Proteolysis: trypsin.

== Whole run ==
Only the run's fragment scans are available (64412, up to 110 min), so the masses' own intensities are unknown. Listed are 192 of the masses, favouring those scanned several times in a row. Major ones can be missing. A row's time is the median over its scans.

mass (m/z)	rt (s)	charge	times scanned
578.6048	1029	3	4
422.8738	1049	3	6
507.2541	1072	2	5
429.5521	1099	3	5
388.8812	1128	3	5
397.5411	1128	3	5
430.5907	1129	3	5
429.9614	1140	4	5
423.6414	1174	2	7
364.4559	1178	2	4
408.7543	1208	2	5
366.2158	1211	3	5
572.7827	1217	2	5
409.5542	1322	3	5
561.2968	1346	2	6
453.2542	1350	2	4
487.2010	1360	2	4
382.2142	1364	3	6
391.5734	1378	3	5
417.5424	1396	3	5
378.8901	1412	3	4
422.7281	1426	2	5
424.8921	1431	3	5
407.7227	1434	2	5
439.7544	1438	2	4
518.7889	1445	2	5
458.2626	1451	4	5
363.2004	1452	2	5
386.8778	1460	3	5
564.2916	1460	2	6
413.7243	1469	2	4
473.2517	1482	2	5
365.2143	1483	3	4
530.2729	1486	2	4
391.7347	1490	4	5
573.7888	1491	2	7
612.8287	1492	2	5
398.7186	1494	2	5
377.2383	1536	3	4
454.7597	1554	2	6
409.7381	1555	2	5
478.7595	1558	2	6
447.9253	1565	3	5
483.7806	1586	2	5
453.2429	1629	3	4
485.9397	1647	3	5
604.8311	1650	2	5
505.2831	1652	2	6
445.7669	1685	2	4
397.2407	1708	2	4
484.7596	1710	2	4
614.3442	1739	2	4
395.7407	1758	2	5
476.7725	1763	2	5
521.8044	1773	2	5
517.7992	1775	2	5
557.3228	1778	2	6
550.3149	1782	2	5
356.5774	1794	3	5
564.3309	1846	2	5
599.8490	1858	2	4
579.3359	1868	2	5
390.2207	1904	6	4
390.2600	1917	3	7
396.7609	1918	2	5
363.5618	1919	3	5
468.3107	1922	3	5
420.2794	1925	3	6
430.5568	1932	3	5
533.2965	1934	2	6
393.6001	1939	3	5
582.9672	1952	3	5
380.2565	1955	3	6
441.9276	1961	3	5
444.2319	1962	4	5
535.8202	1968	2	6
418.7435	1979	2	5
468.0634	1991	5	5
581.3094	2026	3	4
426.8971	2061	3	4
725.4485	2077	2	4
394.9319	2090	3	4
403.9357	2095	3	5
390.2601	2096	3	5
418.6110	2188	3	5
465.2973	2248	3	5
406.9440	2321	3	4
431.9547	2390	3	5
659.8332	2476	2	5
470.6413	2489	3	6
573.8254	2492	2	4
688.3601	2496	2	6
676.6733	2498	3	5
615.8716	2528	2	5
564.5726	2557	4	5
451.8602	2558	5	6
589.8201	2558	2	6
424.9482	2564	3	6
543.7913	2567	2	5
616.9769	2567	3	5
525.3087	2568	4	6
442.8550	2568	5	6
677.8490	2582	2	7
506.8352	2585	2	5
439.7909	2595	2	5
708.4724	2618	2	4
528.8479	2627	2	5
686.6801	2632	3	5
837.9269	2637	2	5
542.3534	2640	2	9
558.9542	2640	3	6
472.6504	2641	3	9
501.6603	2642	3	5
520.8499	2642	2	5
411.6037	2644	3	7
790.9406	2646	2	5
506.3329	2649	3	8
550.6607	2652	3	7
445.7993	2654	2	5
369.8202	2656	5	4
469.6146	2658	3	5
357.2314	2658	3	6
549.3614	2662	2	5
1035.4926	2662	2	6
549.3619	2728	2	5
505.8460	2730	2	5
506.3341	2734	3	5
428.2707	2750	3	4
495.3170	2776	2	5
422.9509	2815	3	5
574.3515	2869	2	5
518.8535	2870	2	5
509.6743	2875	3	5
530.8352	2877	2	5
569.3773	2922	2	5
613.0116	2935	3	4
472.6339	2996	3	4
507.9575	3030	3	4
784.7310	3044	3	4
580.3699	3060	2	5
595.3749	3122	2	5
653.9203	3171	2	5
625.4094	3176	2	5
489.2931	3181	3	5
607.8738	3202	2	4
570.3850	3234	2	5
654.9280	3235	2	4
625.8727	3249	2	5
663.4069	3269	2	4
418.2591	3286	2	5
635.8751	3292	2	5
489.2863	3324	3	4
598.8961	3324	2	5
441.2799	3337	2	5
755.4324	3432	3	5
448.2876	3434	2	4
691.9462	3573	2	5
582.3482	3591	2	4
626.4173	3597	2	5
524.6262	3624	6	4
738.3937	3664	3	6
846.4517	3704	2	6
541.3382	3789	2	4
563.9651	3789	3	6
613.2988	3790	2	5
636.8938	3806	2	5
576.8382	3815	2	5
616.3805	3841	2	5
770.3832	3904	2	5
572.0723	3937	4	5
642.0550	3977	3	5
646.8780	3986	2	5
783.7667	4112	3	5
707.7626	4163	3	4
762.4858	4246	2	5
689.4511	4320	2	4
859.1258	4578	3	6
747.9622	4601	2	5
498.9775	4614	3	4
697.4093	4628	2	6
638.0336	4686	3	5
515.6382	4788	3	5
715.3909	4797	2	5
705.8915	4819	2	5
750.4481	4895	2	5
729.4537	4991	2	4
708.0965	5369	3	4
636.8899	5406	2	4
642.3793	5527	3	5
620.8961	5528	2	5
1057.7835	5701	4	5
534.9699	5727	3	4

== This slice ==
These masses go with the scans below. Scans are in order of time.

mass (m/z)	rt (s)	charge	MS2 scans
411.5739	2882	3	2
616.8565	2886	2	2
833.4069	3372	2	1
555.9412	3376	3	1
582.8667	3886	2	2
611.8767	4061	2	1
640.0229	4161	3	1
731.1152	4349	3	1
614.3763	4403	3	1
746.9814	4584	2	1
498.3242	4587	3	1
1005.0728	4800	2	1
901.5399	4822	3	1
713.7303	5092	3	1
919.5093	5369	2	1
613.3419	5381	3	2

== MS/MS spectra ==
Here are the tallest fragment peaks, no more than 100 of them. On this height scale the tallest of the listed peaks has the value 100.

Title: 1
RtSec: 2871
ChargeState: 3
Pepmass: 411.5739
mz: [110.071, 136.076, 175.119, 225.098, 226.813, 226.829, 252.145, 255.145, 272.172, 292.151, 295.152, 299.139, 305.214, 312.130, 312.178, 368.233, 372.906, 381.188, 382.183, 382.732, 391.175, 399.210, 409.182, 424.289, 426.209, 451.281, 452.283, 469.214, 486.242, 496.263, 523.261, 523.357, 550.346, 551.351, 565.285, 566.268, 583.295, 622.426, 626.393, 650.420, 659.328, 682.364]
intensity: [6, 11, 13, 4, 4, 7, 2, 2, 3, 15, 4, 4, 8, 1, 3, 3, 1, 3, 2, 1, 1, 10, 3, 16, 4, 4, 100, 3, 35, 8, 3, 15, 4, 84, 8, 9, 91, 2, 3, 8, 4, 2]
Plausible peptides: {"[TMTpro]-FVVPSSHR": 0.99}
Interpreted peaks: 452.283 -> b1, 583.295 -> y5, 551.351 -> b2, 486.242 -> y4, 424.289 -> a1, 523.357 -> a2, 292.151 -> y5^2, 175.119 -> y1, 399.210 -> y3, 566.268 -> y5-NH3, 650.420 -> b3, 565.285 -> y5-H2O, 305.214 -> cleaved tag, 110.071 -> imm(H), 295.152 -> y2-NH3, 225.098 -> int(SH), 469.214 -> y4-NH3, 312.178 -> y2, 409.182 -> int(PSSH), 382.183 -> y3-NH3, 622.426 -> a3, 682.364 -> y6, 312.130 -> int(SSH)

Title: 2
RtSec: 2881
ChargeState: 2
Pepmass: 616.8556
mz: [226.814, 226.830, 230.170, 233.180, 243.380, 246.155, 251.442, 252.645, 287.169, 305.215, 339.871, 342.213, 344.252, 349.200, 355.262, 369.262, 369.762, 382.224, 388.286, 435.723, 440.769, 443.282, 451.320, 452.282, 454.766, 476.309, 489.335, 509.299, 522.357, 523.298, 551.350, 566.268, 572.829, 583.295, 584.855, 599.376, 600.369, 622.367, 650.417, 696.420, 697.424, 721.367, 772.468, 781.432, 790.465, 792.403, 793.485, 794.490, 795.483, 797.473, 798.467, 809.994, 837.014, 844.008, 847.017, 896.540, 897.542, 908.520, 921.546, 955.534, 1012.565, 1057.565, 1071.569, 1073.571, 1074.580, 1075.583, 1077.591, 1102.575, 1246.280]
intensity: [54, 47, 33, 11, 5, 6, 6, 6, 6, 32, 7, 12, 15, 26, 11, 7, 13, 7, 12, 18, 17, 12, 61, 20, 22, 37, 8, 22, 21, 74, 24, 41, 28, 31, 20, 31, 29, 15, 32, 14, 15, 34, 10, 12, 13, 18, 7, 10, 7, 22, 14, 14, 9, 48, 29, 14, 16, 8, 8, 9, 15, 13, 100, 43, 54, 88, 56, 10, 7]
Same neutral mass as scan 1, at another charge and at about the same time. Recurring here: that scan's b1, b2, b3 and y5.
Plausible peptides: {"[TMTpro]-FVVPSSHR": 0.90}
Interpreted peaks: 566.268 -> y5-NH3, 650.417 -> b3, 305.215 -> cleaved tag, 583.295 -> y5, 551.350 -> b2, 452.282 -> b1, 781.432 -> y7

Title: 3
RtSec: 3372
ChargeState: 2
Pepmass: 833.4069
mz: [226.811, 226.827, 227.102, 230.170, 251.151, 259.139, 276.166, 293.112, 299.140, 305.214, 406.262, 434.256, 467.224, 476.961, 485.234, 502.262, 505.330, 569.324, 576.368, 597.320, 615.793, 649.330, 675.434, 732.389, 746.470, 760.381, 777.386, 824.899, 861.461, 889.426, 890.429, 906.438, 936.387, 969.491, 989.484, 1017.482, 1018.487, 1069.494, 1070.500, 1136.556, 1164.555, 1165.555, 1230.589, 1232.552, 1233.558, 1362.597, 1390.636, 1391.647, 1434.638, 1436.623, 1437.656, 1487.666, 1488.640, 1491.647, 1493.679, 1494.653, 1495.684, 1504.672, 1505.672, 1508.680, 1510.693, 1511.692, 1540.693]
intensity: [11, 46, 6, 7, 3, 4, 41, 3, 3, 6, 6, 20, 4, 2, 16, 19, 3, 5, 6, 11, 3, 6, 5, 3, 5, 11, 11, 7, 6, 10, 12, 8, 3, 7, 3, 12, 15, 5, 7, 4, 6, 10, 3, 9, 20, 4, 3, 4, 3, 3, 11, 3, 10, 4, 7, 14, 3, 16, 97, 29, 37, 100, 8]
Plausible peptides: {"[TMTpro]-EYYEQFPETR": 0.99}
Interpreted peaks: 276.166 -> y2, 434.256 -> b1, 502.262 -> y4, 485.234 -> y4-NH3, 1018.487 -> b5 M+1, 1017.482 -> b5, 597.320 -> b2, 760.381 -> b3, 777.386 -> y6, 889.426 -> b4, 1232.552 -> y9, 906.438 -> y7, 1070.500 -> y8 M+1, 824.899 -> parent-NH3^2, 649.330 -> y5, 1164.555 -> b6, 406.262 -> a1, 305.214 -> cleaved tag, 1069.494 -> y8, 569.324 -> a2, 1136.556 -> a6, 1391.647 -> b8 M+1, 259.139 -> y2-NH3, 989.484 -> a5, 732.389 -> a3, 1390.636 -> b8

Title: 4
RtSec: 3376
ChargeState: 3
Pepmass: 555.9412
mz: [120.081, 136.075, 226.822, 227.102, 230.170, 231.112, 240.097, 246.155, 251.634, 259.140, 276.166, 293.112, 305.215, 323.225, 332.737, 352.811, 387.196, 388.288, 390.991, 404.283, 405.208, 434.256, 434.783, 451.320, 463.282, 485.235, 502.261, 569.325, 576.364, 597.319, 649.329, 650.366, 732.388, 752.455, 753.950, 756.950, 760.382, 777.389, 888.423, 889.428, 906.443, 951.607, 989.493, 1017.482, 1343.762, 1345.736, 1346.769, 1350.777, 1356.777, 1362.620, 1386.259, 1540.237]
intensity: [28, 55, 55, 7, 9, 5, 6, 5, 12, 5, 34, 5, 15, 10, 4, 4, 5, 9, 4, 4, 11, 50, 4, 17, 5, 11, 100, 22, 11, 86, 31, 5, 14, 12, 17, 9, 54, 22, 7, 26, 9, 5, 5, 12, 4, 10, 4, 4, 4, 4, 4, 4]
Same neutral mass as scan 3, at another charge and at about the same time. Shared peaks include scan 3's b2, b3, b4, b5, y2, y4, y5 and y6.
Plausible peptides: {"[TMTpro]-EYYEQFPETR": 0.99}
Interpreted peaks: 502.261 -> y4, 597.319 -> b2, 136.075 -> imm(Y), 760.382 -> b3, 434.256 -> b1, 276.166 -> y2, 649.329 -> y5, 120.081 -> imm(F), 889.428 -> b4, 777.389 -> y6, 569.325 -> a2, 305.215 -> cleaved tag, 732.388 -> a3, 251.634 -> y4^2, 1017.482 -> b5, 405.208 -> y3, 485.235 -> y4-NH3, 227.102 -> int(PE), 888.423 -> y7-H2O, 989.493 -> a5, 387.196 -> y3-H2O, 293.112 -> int(YE), 259.140 -> y2-NH3

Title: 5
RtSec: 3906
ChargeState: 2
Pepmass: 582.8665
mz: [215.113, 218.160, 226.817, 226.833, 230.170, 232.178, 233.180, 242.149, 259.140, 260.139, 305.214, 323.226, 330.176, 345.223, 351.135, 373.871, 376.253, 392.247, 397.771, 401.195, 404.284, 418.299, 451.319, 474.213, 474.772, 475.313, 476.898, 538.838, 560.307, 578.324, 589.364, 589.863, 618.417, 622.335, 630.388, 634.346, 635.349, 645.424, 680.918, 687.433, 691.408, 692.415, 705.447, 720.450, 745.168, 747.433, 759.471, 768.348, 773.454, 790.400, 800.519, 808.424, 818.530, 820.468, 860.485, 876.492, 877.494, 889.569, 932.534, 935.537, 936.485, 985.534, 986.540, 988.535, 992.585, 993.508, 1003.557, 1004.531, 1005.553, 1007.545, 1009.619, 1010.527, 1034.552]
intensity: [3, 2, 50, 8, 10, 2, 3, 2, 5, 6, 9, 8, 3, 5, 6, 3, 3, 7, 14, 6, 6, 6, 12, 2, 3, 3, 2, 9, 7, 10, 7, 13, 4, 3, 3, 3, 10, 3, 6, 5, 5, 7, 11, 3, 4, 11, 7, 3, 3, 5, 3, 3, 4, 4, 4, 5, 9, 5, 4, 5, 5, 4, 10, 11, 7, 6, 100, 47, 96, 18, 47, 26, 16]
Plausible peptides: {"[TMTpro]-LSISIATR": 0.75, "none of these": 0.25}
Interpreted peaks: 747.433 -> y7, 705.447 -> b4, 305.214 -> cleaved tag, 418.299 -> b1, 687.433 -> b4-H2O, 889.569 -> b6, 259.140 -> y2-NH3, 618.417 -> b3, 818.530 -> b5, 330.176 -> y3-NH3, 800.519 -> b5-H2O

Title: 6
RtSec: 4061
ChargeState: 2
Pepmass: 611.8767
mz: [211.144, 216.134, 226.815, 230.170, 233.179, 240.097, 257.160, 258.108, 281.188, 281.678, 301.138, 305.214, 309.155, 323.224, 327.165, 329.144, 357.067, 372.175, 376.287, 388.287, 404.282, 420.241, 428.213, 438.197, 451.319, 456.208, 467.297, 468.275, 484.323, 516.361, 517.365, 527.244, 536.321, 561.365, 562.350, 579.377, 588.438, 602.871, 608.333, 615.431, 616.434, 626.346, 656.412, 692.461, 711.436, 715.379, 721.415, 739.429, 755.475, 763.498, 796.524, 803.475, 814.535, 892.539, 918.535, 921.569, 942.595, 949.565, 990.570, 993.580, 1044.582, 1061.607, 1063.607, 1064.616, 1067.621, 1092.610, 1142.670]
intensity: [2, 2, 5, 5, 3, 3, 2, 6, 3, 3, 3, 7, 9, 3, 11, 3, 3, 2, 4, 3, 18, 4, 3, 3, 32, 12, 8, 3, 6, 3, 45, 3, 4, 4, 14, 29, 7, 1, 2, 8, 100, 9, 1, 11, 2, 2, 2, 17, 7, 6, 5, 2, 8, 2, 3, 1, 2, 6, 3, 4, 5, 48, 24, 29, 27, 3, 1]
Plausible peptides: {"[TMTpro]-YGTLPLVR": 0.90}
Interpreted peaks: 739.429 -> b4, 626.346 -> b3, 467.297 -> y4-NH3, 305.214 -> cleaved tag, 755.475 -> y7, 484.323 -> y4, 949.565 -> b6, 468.275 -> b1, 257.160 -> y2-NH3, 711.436 -> a4, 721.415 -> b4-H2O, 608.333 -> b3-H2O, 921.569 -> a6, 602.871 -> parent-H2O^2
Probable co-eluting peptide: [TMTpro]-VLVPTQEAIQK[TMTpro], charge 3, m/z 612.05; its peaks: 451.319 -> y1, 517.365 -> b2, 579.377 -> y2, 616.434 -> b3, 692.461 -> y3, 763.498 -> y4, 814.535 -> b5, 892.539 -> y5, 942.595 -> b6, 1142.670 -> b8

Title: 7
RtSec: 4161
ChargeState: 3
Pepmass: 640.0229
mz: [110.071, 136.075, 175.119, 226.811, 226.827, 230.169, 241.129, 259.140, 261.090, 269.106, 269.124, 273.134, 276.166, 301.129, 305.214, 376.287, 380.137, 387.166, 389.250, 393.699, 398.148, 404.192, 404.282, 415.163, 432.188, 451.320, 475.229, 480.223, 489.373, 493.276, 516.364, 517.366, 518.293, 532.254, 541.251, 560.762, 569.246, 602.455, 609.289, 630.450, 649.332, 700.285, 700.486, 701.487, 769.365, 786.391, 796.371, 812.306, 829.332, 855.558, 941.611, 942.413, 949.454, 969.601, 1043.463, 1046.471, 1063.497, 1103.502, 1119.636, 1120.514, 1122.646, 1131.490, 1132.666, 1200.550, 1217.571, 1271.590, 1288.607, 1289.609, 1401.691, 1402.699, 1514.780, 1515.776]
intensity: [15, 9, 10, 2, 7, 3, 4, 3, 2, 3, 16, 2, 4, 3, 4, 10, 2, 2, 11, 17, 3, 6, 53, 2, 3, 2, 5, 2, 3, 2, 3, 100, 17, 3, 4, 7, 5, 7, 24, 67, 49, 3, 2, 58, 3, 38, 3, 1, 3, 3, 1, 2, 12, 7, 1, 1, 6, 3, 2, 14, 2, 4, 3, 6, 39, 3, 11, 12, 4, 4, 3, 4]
Plausible peptides: {"[TMTpro]-VLIAPGNYHMEITR": 0.99}
Interpreted peaks: 517.366 -> b2, 630.450 -> b3, 701.487 -> b4, 404.282 -> b1, 649.332 -> y5, 1217.571 -> y10, 786.391 -> y6, 609.289 -> y10^2, 518.293 -> y4, 393.699 -> y6^2, 269.124 -> int(PGN), 110.071 -> imm(H), 1120.514 -> y9, 1289.609 -> y11 M+1, 949.454 -> y7, 389.250 -> y3, 1288.607 -> y11, 175.119 -> y1, 376.287 -> a1, 136.075 -> imm(Y), 602.455 -> a3, 560.762 -> y9^2, 969.601 -> b7, 1063.497 -> y8, 1200.550 -> y10-NH3, 475.229 -> y7^2, 569.246 -> int(PGNYH), 305.214 -> cleaved tag, 1402.699 -> y12 M+1, 276.166 -> y2, 1515.776 -> y13 M+1, 1401.691 -> y12, 269.106 -> int(HM), 301.129 -> int(YH), 1132.666 -> b8, 700.285 -> int(PGNYHM), 769.365 -> y6-NH3, 432.188 -> int(PGNY), 489.373 -> a2, 532.254 -> y8^2, 1514.780 -> y13, 855.558 -> b6, 259.140 -> y2-NH3, 398.148 -> int(HME), 1103.502 -> y9-NH3, 1271.590 -> y11-NH3, 261.090 -> int(ME), 380.137 -> int(HME-H2O), 273.134 -> int(YH-CO), 941.611 -> a7, 1046.471 -> y8-NH3

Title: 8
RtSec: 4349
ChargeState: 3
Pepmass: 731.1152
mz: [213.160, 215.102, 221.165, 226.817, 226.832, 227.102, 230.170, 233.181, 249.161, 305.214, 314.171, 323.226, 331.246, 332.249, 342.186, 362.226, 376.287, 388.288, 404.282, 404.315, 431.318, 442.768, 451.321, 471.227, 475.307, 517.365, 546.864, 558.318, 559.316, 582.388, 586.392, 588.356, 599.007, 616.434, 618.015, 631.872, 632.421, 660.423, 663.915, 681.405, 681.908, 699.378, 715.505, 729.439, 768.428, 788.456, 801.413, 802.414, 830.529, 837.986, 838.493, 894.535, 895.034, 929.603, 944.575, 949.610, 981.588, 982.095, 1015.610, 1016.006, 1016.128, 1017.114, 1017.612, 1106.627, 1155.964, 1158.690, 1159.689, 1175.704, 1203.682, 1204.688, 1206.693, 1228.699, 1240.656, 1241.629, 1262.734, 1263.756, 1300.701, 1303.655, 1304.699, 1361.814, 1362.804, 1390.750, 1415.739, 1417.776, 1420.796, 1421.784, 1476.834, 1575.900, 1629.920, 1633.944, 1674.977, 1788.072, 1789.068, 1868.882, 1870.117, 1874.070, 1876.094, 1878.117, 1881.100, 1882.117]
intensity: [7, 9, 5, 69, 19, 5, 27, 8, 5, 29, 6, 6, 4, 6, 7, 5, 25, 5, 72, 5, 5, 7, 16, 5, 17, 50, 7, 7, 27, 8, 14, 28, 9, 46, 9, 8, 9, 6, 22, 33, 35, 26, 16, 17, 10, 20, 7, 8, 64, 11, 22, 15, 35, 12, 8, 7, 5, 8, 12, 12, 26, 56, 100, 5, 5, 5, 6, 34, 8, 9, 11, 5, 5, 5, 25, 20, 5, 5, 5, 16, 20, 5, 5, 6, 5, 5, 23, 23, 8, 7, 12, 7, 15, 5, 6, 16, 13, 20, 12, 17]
Plausible peptides: {"[TMTpro]-VLVVDVSPETQLK[TMTpro]R": 0.99}
Interpreted peaks: 404.282 -> b1, 830.529 -> b5, 517.365 -> b2, 616.434 -> b3, 681.908 -> y9^2 M+1, 1175.704 -> y7, 681.405 -> y9^2, 305.214 -> cleaved tag, 588.356 -> y7^2, 376.287 -> a1, 1262.734 -> y8, 1575.900 -> y11, 1476.834 -> y10, 838.493 -> y12^2 M+1, 788.456 -> y11^2, 475.307 -> y5^2, 1361.814 -> y9, 715.505 -> b4, 894.535 -> y13^2, 929.603 -> b6, 1674.977 -> y12, 837.986 -> y12^2, 631.872 -> y8^2, 949.610 -> y5, 314.171 -> int(VVD), 1159.689 -> y7-NH3 M+1, 1158.690 -> y7-NH3

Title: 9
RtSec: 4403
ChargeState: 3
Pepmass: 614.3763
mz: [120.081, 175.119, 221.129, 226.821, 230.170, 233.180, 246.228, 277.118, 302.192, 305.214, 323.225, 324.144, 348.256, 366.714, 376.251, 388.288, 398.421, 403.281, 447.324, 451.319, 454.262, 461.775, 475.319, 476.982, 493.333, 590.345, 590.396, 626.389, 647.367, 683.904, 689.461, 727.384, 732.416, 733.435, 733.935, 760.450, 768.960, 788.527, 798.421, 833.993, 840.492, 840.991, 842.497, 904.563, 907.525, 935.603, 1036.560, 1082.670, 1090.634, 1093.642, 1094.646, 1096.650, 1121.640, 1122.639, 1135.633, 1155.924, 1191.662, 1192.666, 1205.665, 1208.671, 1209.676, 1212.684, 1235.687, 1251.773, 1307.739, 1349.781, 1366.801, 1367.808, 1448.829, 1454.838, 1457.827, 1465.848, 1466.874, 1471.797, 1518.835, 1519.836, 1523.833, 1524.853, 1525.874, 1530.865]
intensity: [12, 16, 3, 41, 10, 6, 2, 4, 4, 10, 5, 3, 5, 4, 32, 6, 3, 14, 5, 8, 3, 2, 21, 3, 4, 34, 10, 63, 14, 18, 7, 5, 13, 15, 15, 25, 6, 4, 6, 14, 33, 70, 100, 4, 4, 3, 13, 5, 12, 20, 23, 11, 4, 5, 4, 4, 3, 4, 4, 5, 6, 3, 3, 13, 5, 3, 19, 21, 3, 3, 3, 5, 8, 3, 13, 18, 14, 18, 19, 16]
Plausible peptides: {"[TMTpro]-AVN[Deamidated]GLFEVVK[TMTpro]R": 0.99}
Interpreted peaks: 626.389 -> y8^2, 590.345 -> b3, 376.251 -> b1, 760.450 -> b5, 1367.808 -> y9 M+1, 475.319 -> b2, 1366.801 -> y9, 683.904 -> y9^2, 175.119 -> y1, 733.935 -> y10^2 M+1, 733.435 -> y10^2, 403.281 -> y4^2, 647.367 -> b4, 1036.560 -> b7, 1251.773 -> y8, 120.081 -> imm(F), 305.214 -> cleaved tag, 590.396 -> y2-NH3, 689.461 -> y3-NH3, 348.256 -> a1, 447.324 -> a2, 1135.633 -> b8, 907.525 -> b6, 788.527 -> y4-NH3, 1349.781 -> y9-NH3, 1448.829 -> y10-NH3

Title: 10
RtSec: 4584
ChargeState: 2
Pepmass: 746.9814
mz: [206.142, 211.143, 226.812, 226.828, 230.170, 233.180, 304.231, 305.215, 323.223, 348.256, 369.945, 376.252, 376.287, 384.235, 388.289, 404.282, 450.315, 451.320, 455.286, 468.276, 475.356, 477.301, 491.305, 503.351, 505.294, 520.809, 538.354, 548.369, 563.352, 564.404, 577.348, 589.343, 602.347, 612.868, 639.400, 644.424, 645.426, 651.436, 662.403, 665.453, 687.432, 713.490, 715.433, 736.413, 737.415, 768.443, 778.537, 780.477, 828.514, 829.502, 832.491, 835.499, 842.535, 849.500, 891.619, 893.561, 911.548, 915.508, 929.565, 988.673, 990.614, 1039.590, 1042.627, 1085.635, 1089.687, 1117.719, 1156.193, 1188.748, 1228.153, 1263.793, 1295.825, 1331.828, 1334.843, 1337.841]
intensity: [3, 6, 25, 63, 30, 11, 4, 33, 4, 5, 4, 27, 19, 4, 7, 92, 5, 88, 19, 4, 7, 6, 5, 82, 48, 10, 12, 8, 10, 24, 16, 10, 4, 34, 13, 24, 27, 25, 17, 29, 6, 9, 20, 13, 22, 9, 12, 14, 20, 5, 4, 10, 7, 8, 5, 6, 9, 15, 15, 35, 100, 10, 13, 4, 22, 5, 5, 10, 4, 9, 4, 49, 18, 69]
Plausible peptides: {"[TMTpro]-AEPLLTLK[TMTpro]": 0.99}
Interpreted peaks: 451.320 -> y1, 505.294 -> b2, 988.673 -> y6, 305.215 -> cleaved tag, 665.453 -> y3, 376.252 -> b1, 564.404 -> y2, 715.433 -> b4, 828.514 -> b5, 929.565 -> b6, 778.537 -> y4, 911.548 -> b6-H2O, 687.432 -> a4, 477.301 -> a2, 1117.719 -> y7, 891.619 -> y5, 348.256 -> a1, 602.347 -> b3

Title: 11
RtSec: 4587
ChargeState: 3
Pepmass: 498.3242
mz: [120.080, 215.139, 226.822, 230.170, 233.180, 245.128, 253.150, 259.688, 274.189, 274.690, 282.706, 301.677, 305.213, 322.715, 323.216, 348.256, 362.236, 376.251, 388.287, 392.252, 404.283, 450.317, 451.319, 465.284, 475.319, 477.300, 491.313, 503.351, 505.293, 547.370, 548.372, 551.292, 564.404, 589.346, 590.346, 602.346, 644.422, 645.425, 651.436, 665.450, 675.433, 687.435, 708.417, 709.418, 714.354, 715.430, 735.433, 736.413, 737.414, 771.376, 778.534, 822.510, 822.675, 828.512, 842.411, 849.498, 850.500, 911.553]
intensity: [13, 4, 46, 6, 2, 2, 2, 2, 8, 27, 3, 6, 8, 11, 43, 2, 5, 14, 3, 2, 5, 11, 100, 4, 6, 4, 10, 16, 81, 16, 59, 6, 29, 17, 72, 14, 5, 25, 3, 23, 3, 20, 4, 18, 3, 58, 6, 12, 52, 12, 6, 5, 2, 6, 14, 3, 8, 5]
The same neutral mass as scan 10, in a different charge state and at about the same time. Recurring here: that scan's b2, b3, b4, b5, y1, y2, y3 and y4.
Plausible peptides: {"[TMTpro]-AEPLLTLK[TMTpro]": 0.99}
Interpreted peaks: 451.319 -> y1, 505.293 -> b2, 715.430 -> b4, 564.404 -> y2, 665.450 -> y3, 687.435 -> a4, 602.346 -> b3, 376.251 -> b1, 274.189 -> y2-NH3^2, 305.213 -> cleaved tag, 828.512 -> b5, 778.534 -> y4, 911.553 -> b6-H2O, 477.300 -> a2, 282.706 -> y2^2, 348.256 -> a1

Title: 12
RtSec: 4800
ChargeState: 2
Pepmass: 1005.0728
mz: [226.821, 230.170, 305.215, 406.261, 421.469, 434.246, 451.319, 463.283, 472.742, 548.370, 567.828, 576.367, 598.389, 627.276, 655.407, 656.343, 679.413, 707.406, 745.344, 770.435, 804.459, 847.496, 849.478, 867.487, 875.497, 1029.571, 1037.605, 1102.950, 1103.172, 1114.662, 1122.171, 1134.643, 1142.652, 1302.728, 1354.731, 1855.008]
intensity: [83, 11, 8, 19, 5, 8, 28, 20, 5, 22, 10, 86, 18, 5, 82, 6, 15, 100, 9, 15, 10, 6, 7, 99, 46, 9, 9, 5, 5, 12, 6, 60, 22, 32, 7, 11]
Plausible peptides: {"[TMTpro]-TGLMPAPGLPN[Deamidated]GFK[TMTpro]": 0.99}
Interpreted peaks: 707.406 -> b4, 867.487 -> y5, 576.367 -> b3, 655.407 -> y3, 1134.643 -> y8, 875.497 -> b6, 1302.728 -> y10, 451.319 -> y1, 1142.652 -> b9, 548.370 -> a3, 463.283 -> b2, 406.261 -> b1, 598.389 -> y2, 679.413 -> a4, 770.435 -> y4, 1114.662 -> a9, 804.459 -> b5, 567.828 -> y8^2, 1029.571 -> b8, 305.215 -> cleaved tag, 1354.731 -> b11, 847.496 -> a6

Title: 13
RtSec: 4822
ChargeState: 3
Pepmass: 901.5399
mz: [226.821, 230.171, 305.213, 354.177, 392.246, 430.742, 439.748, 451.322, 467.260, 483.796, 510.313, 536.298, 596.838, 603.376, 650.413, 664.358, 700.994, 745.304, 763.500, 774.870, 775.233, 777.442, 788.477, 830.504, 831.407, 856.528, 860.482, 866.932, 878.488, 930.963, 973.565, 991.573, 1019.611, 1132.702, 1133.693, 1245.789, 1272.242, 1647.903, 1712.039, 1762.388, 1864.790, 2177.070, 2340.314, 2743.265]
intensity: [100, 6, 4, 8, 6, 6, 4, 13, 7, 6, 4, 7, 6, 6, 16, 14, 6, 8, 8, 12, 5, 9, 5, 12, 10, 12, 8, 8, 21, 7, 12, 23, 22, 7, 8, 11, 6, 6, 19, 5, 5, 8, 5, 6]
Plausible peptides: {"[TMTpro]-SGSQLTIPQQLILPDTVRK[TMTpro]": 0.99}
Interpreted peaks: 991.573 -> b7, 1019.611 -> y6, 878.488 -> b6, 1712.039 -> y12, 664.358 -> b4, 451.322 -> y1, 856.528 -> y12^2, 973.565 -> b7-H2O, 1245.789 -> y8, 777.442 -> b5, 354.177 -> int(PQQ), 860.482 -> b6-H2O, 467.260 -> int(IPQQ), 1132.702 -> y7, 536.298 -> b3, 392.246 -> b1, 305.213 -> cleaved tag, 510.313 -> y6^2

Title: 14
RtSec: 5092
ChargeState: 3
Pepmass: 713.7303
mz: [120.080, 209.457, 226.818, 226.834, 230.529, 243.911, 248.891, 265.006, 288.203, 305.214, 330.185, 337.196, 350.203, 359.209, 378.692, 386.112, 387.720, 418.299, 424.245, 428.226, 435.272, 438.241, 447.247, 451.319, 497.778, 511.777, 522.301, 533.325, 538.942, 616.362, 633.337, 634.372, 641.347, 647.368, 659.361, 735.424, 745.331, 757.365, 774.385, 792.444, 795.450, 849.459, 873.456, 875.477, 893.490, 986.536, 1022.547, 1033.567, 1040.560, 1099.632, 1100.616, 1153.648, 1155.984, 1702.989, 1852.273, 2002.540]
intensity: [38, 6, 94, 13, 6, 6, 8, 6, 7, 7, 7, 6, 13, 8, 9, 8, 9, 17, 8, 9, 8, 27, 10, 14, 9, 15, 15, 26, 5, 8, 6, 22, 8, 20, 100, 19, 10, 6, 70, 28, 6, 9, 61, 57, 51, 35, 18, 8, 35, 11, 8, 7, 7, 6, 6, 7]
Plausible peptides: {"[TMTpro]-LDTTGTFILVDHSIFR": 0.99}
Interpreted peaks: 659.361 -> y5, 774.385 -> y6, 873.456 -> y7, 875.477 -> b6-H2O, 893.490 -> b6, 120.080 -> imm(F), 986.536 -> y8, 1040.560 -> b7, 792.444 -> b5, 533.325 -> b2, 634.372 -> b3, 735.424 -> b4, 1022.547 -> b7-H2O, 418.299 -> b1, 522.301 -> y4, 1099.632 -> y9, 378.692 -> y6-H2O^2, 428.226 -> y7-H2O^2, 435.272 -> y3, 641.347 -> y5-H2O, 616.362 -> b3-H2O, 305.214 -> cleaved tag, 330.185 -> y5^2, 1153.648 -> b8, 757.365 -> y6-NH3

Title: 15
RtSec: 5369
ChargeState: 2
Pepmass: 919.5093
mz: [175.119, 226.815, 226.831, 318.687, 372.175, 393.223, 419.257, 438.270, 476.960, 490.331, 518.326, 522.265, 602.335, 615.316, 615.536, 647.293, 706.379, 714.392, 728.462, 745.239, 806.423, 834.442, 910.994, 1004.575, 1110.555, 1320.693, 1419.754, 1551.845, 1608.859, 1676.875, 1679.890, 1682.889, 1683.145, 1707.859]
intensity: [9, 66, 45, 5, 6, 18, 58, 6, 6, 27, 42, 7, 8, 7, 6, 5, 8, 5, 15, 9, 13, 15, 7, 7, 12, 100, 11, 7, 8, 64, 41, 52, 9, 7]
Plausible peptides: {"[TMTpro]-NVPLFEQALEFAR": 0.99}
Interpreted peaks: 1320.693 -> y11, 419.257 -> b1, 518.326 -> b2, 490.331 -> a2, 393.223 -> y3, 834.442 -> y7, 728.462 -> b4, 1110.555 -> y9, 1419.754 -> y12, 175.119 -> y1, 706.379 -> y6, 522.265 -> y4, 615.316 -> int(PLFEQ), 910.994 -> parent-NH3^2, 1004.575 -> b6

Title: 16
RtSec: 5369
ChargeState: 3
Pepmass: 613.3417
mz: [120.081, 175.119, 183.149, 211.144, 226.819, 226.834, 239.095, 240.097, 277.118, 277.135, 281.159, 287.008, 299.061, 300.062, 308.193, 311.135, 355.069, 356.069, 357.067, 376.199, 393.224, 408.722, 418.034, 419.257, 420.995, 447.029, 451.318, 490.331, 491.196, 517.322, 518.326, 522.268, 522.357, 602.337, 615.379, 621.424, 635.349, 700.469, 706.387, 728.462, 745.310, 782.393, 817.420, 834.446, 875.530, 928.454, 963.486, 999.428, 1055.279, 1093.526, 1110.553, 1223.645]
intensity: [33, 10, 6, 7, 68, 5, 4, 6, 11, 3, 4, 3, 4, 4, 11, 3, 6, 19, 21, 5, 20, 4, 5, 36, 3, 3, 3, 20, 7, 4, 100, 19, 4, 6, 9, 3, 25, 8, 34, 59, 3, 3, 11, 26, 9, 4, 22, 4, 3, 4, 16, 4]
The same neutral mass as scan 15, at another charge and at about the same time. Recurring here: that scan's b2, b4, y1, y3, y4, y6, y7 and y9.
Plausible peptides: {"[TMTpro]-NVPLFEQALEFAR": 0.99}
Interpreted peaks: 518.326 -> b2, 728.462 -> b4, 419.257 -> b1, 706.387 -> y6, 120.081 -> imm(F), 834.446 -> y7, 635.349 -> y5, 963.486 -> y8, 490.331 -> a2, 393.224 -> y3, 522.268 -> y4, 1110.553 -> y9, 817.420 -> y7-NH3, 277.118 -> int(FE), 175.119 -> y1, 615.379 -> b3, 875.530 -> b5, 700.469 -> a4, 211.144 -> int(PL), 183.149 -> int(PL-CO), 376.199 -> y3-NH3, 408.722 -> y7-H2O^2, 1223.645 -> y10, 1093.526 -> y9-NH3

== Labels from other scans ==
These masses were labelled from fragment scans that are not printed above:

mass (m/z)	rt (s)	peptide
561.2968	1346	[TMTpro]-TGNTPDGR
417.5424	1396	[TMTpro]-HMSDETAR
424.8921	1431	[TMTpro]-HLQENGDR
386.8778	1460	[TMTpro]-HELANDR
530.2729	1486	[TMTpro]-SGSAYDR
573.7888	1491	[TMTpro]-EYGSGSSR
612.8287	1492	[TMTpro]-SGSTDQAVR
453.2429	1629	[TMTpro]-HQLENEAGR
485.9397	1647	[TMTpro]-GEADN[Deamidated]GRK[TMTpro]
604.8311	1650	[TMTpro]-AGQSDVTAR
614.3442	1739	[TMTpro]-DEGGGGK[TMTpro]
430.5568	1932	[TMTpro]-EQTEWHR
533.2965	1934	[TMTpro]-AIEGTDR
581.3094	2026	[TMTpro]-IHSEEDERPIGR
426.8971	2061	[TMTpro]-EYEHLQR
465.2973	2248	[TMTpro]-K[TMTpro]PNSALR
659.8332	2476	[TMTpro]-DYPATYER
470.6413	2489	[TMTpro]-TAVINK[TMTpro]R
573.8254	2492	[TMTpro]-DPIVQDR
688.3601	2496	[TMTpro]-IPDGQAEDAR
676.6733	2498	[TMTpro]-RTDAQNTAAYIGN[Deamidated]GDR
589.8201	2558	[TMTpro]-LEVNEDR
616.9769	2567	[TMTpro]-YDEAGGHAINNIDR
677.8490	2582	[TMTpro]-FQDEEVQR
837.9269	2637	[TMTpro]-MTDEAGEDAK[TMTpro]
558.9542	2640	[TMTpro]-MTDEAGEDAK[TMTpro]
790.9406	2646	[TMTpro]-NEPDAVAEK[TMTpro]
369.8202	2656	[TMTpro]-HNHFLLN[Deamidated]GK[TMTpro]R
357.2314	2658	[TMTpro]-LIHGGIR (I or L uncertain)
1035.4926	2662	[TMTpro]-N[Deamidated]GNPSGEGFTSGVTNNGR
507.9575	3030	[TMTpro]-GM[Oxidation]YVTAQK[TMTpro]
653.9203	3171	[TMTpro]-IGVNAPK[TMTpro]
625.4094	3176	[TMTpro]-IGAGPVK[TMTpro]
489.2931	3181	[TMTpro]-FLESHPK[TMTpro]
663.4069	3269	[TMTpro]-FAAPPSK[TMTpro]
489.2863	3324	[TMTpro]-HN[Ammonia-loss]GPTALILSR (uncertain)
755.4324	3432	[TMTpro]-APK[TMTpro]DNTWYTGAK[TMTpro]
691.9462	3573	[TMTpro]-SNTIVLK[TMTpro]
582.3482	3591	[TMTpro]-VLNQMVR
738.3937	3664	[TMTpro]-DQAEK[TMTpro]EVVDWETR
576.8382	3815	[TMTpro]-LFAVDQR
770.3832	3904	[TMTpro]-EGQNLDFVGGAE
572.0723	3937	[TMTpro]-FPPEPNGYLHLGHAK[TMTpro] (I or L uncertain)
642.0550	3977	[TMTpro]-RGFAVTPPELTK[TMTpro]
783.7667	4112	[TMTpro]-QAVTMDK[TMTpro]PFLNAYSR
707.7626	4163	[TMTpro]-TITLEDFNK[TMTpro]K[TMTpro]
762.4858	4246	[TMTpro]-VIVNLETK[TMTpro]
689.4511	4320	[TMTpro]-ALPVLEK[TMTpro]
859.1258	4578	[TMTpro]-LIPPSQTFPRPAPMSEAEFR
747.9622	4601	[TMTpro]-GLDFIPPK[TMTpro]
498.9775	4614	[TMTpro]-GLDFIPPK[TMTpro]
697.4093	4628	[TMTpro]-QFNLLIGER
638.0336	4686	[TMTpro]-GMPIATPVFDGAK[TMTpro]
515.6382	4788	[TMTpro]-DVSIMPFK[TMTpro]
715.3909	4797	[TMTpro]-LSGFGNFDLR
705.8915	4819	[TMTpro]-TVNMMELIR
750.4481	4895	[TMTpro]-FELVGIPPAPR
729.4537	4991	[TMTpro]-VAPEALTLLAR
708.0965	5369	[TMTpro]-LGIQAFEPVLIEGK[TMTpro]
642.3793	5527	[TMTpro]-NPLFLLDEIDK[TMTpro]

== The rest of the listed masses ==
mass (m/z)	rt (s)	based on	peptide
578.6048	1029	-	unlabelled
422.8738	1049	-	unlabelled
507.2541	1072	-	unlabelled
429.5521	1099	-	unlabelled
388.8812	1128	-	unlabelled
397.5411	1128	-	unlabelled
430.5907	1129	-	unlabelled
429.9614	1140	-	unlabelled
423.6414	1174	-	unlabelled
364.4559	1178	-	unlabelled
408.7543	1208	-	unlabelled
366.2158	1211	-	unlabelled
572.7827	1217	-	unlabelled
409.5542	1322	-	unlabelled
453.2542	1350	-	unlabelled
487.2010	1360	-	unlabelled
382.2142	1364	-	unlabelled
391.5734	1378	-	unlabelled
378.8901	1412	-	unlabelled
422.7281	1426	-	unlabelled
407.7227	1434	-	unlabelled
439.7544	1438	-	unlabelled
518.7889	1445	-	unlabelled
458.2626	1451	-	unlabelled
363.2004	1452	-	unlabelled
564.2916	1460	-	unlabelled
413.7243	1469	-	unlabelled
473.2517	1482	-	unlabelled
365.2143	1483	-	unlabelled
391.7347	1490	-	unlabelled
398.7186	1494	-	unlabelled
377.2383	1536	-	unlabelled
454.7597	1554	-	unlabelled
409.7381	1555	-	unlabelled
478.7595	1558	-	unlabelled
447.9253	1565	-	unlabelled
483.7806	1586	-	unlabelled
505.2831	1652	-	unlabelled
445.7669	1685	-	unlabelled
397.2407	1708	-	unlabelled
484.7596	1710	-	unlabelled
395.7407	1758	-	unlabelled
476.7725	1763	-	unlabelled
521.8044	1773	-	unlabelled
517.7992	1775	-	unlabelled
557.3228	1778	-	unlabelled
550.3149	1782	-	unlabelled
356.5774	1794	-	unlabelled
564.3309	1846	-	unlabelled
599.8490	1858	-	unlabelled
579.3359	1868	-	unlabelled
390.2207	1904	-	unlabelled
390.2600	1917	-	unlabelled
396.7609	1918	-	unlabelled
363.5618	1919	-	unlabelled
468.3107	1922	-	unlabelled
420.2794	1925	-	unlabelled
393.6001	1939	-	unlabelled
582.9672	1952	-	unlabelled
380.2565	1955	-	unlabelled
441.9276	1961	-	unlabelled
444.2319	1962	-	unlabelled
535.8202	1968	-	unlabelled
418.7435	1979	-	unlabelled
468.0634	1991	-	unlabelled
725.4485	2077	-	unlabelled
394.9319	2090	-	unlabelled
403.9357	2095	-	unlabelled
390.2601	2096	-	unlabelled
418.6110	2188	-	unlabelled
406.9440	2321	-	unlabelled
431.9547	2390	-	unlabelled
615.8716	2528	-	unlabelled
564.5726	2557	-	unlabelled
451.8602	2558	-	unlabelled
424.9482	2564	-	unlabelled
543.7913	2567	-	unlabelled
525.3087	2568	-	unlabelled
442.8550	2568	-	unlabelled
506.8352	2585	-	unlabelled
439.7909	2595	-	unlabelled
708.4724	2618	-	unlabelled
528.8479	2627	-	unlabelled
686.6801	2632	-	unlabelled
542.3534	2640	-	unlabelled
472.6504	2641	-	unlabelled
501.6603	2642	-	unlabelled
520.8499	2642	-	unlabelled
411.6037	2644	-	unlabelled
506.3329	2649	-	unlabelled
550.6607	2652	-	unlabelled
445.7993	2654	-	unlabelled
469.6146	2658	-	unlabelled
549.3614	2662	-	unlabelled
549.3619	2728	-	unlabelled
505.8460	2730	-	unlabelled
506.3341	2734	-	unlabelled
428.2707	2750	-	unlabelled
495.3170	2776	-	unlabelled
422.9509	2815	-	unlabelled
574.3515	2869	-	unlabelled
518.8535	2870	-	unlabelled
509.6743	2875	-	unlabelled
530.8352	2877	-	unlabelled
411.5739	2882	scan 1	[TMTpro]-FVVPSSHR
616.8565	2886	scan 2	[TMTpro]-FVVPSSHR
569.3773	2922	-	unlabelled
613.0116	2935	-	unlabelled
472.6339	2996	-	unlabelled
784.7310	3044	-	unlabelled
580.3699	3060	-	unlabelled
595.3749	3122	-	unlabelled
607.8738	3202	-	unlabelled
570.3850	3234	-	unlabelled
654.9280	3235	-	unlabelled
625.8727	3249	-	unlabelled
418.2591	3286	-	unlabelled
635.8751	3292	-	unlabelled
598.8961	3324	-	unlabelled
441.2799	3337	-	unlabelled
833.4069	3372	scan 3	[TMTpro]-EYYEQFPETR
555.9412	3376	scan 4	[TMTpro]-EYYEQFPETR
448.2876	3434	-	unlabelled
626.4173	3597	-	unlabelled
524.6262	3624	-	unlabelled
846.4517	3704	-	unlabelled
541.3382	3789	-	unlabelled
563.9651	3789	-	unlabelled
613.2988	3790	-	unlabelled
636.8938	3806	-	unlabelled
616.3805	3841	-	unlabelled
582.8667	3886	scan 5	[TMTpro]-LSISIATR (uncertain)
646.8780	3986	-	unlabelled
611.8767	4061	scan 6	[TMTpro]-YGTLPLVR
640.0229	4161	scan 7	[TMTpro]-VLIAPGNYHMEITR
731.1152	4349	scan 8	[TMTpro]-VLVVDVSPETQLK[TMTpro]R
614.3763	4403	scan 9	[TMTpro]-AVN[Deamidated]GLFEVVK[TMTpro]R
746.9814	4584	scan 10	[TMTpro]-AEPLLTLK[TMTpro]
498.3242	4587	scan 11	[TMTpro]-AEPLLTLK[TMTpro]
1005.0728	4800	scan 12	[TMTpro]-TGLMPAPGLPN[Deamidated]GFK[TMTpro]
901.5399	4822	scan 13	[TMTpro]-SGSQLTIPQQLILPDTVRK[TMTpro]
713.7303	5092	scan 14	[TMTpro]-LDTTGTFILVDHSIFR
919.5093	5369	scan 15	[TMTpro]-NVPLFEQALEFAR
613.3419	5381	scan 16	[TMTpro]-NVPLFEQALEFAR
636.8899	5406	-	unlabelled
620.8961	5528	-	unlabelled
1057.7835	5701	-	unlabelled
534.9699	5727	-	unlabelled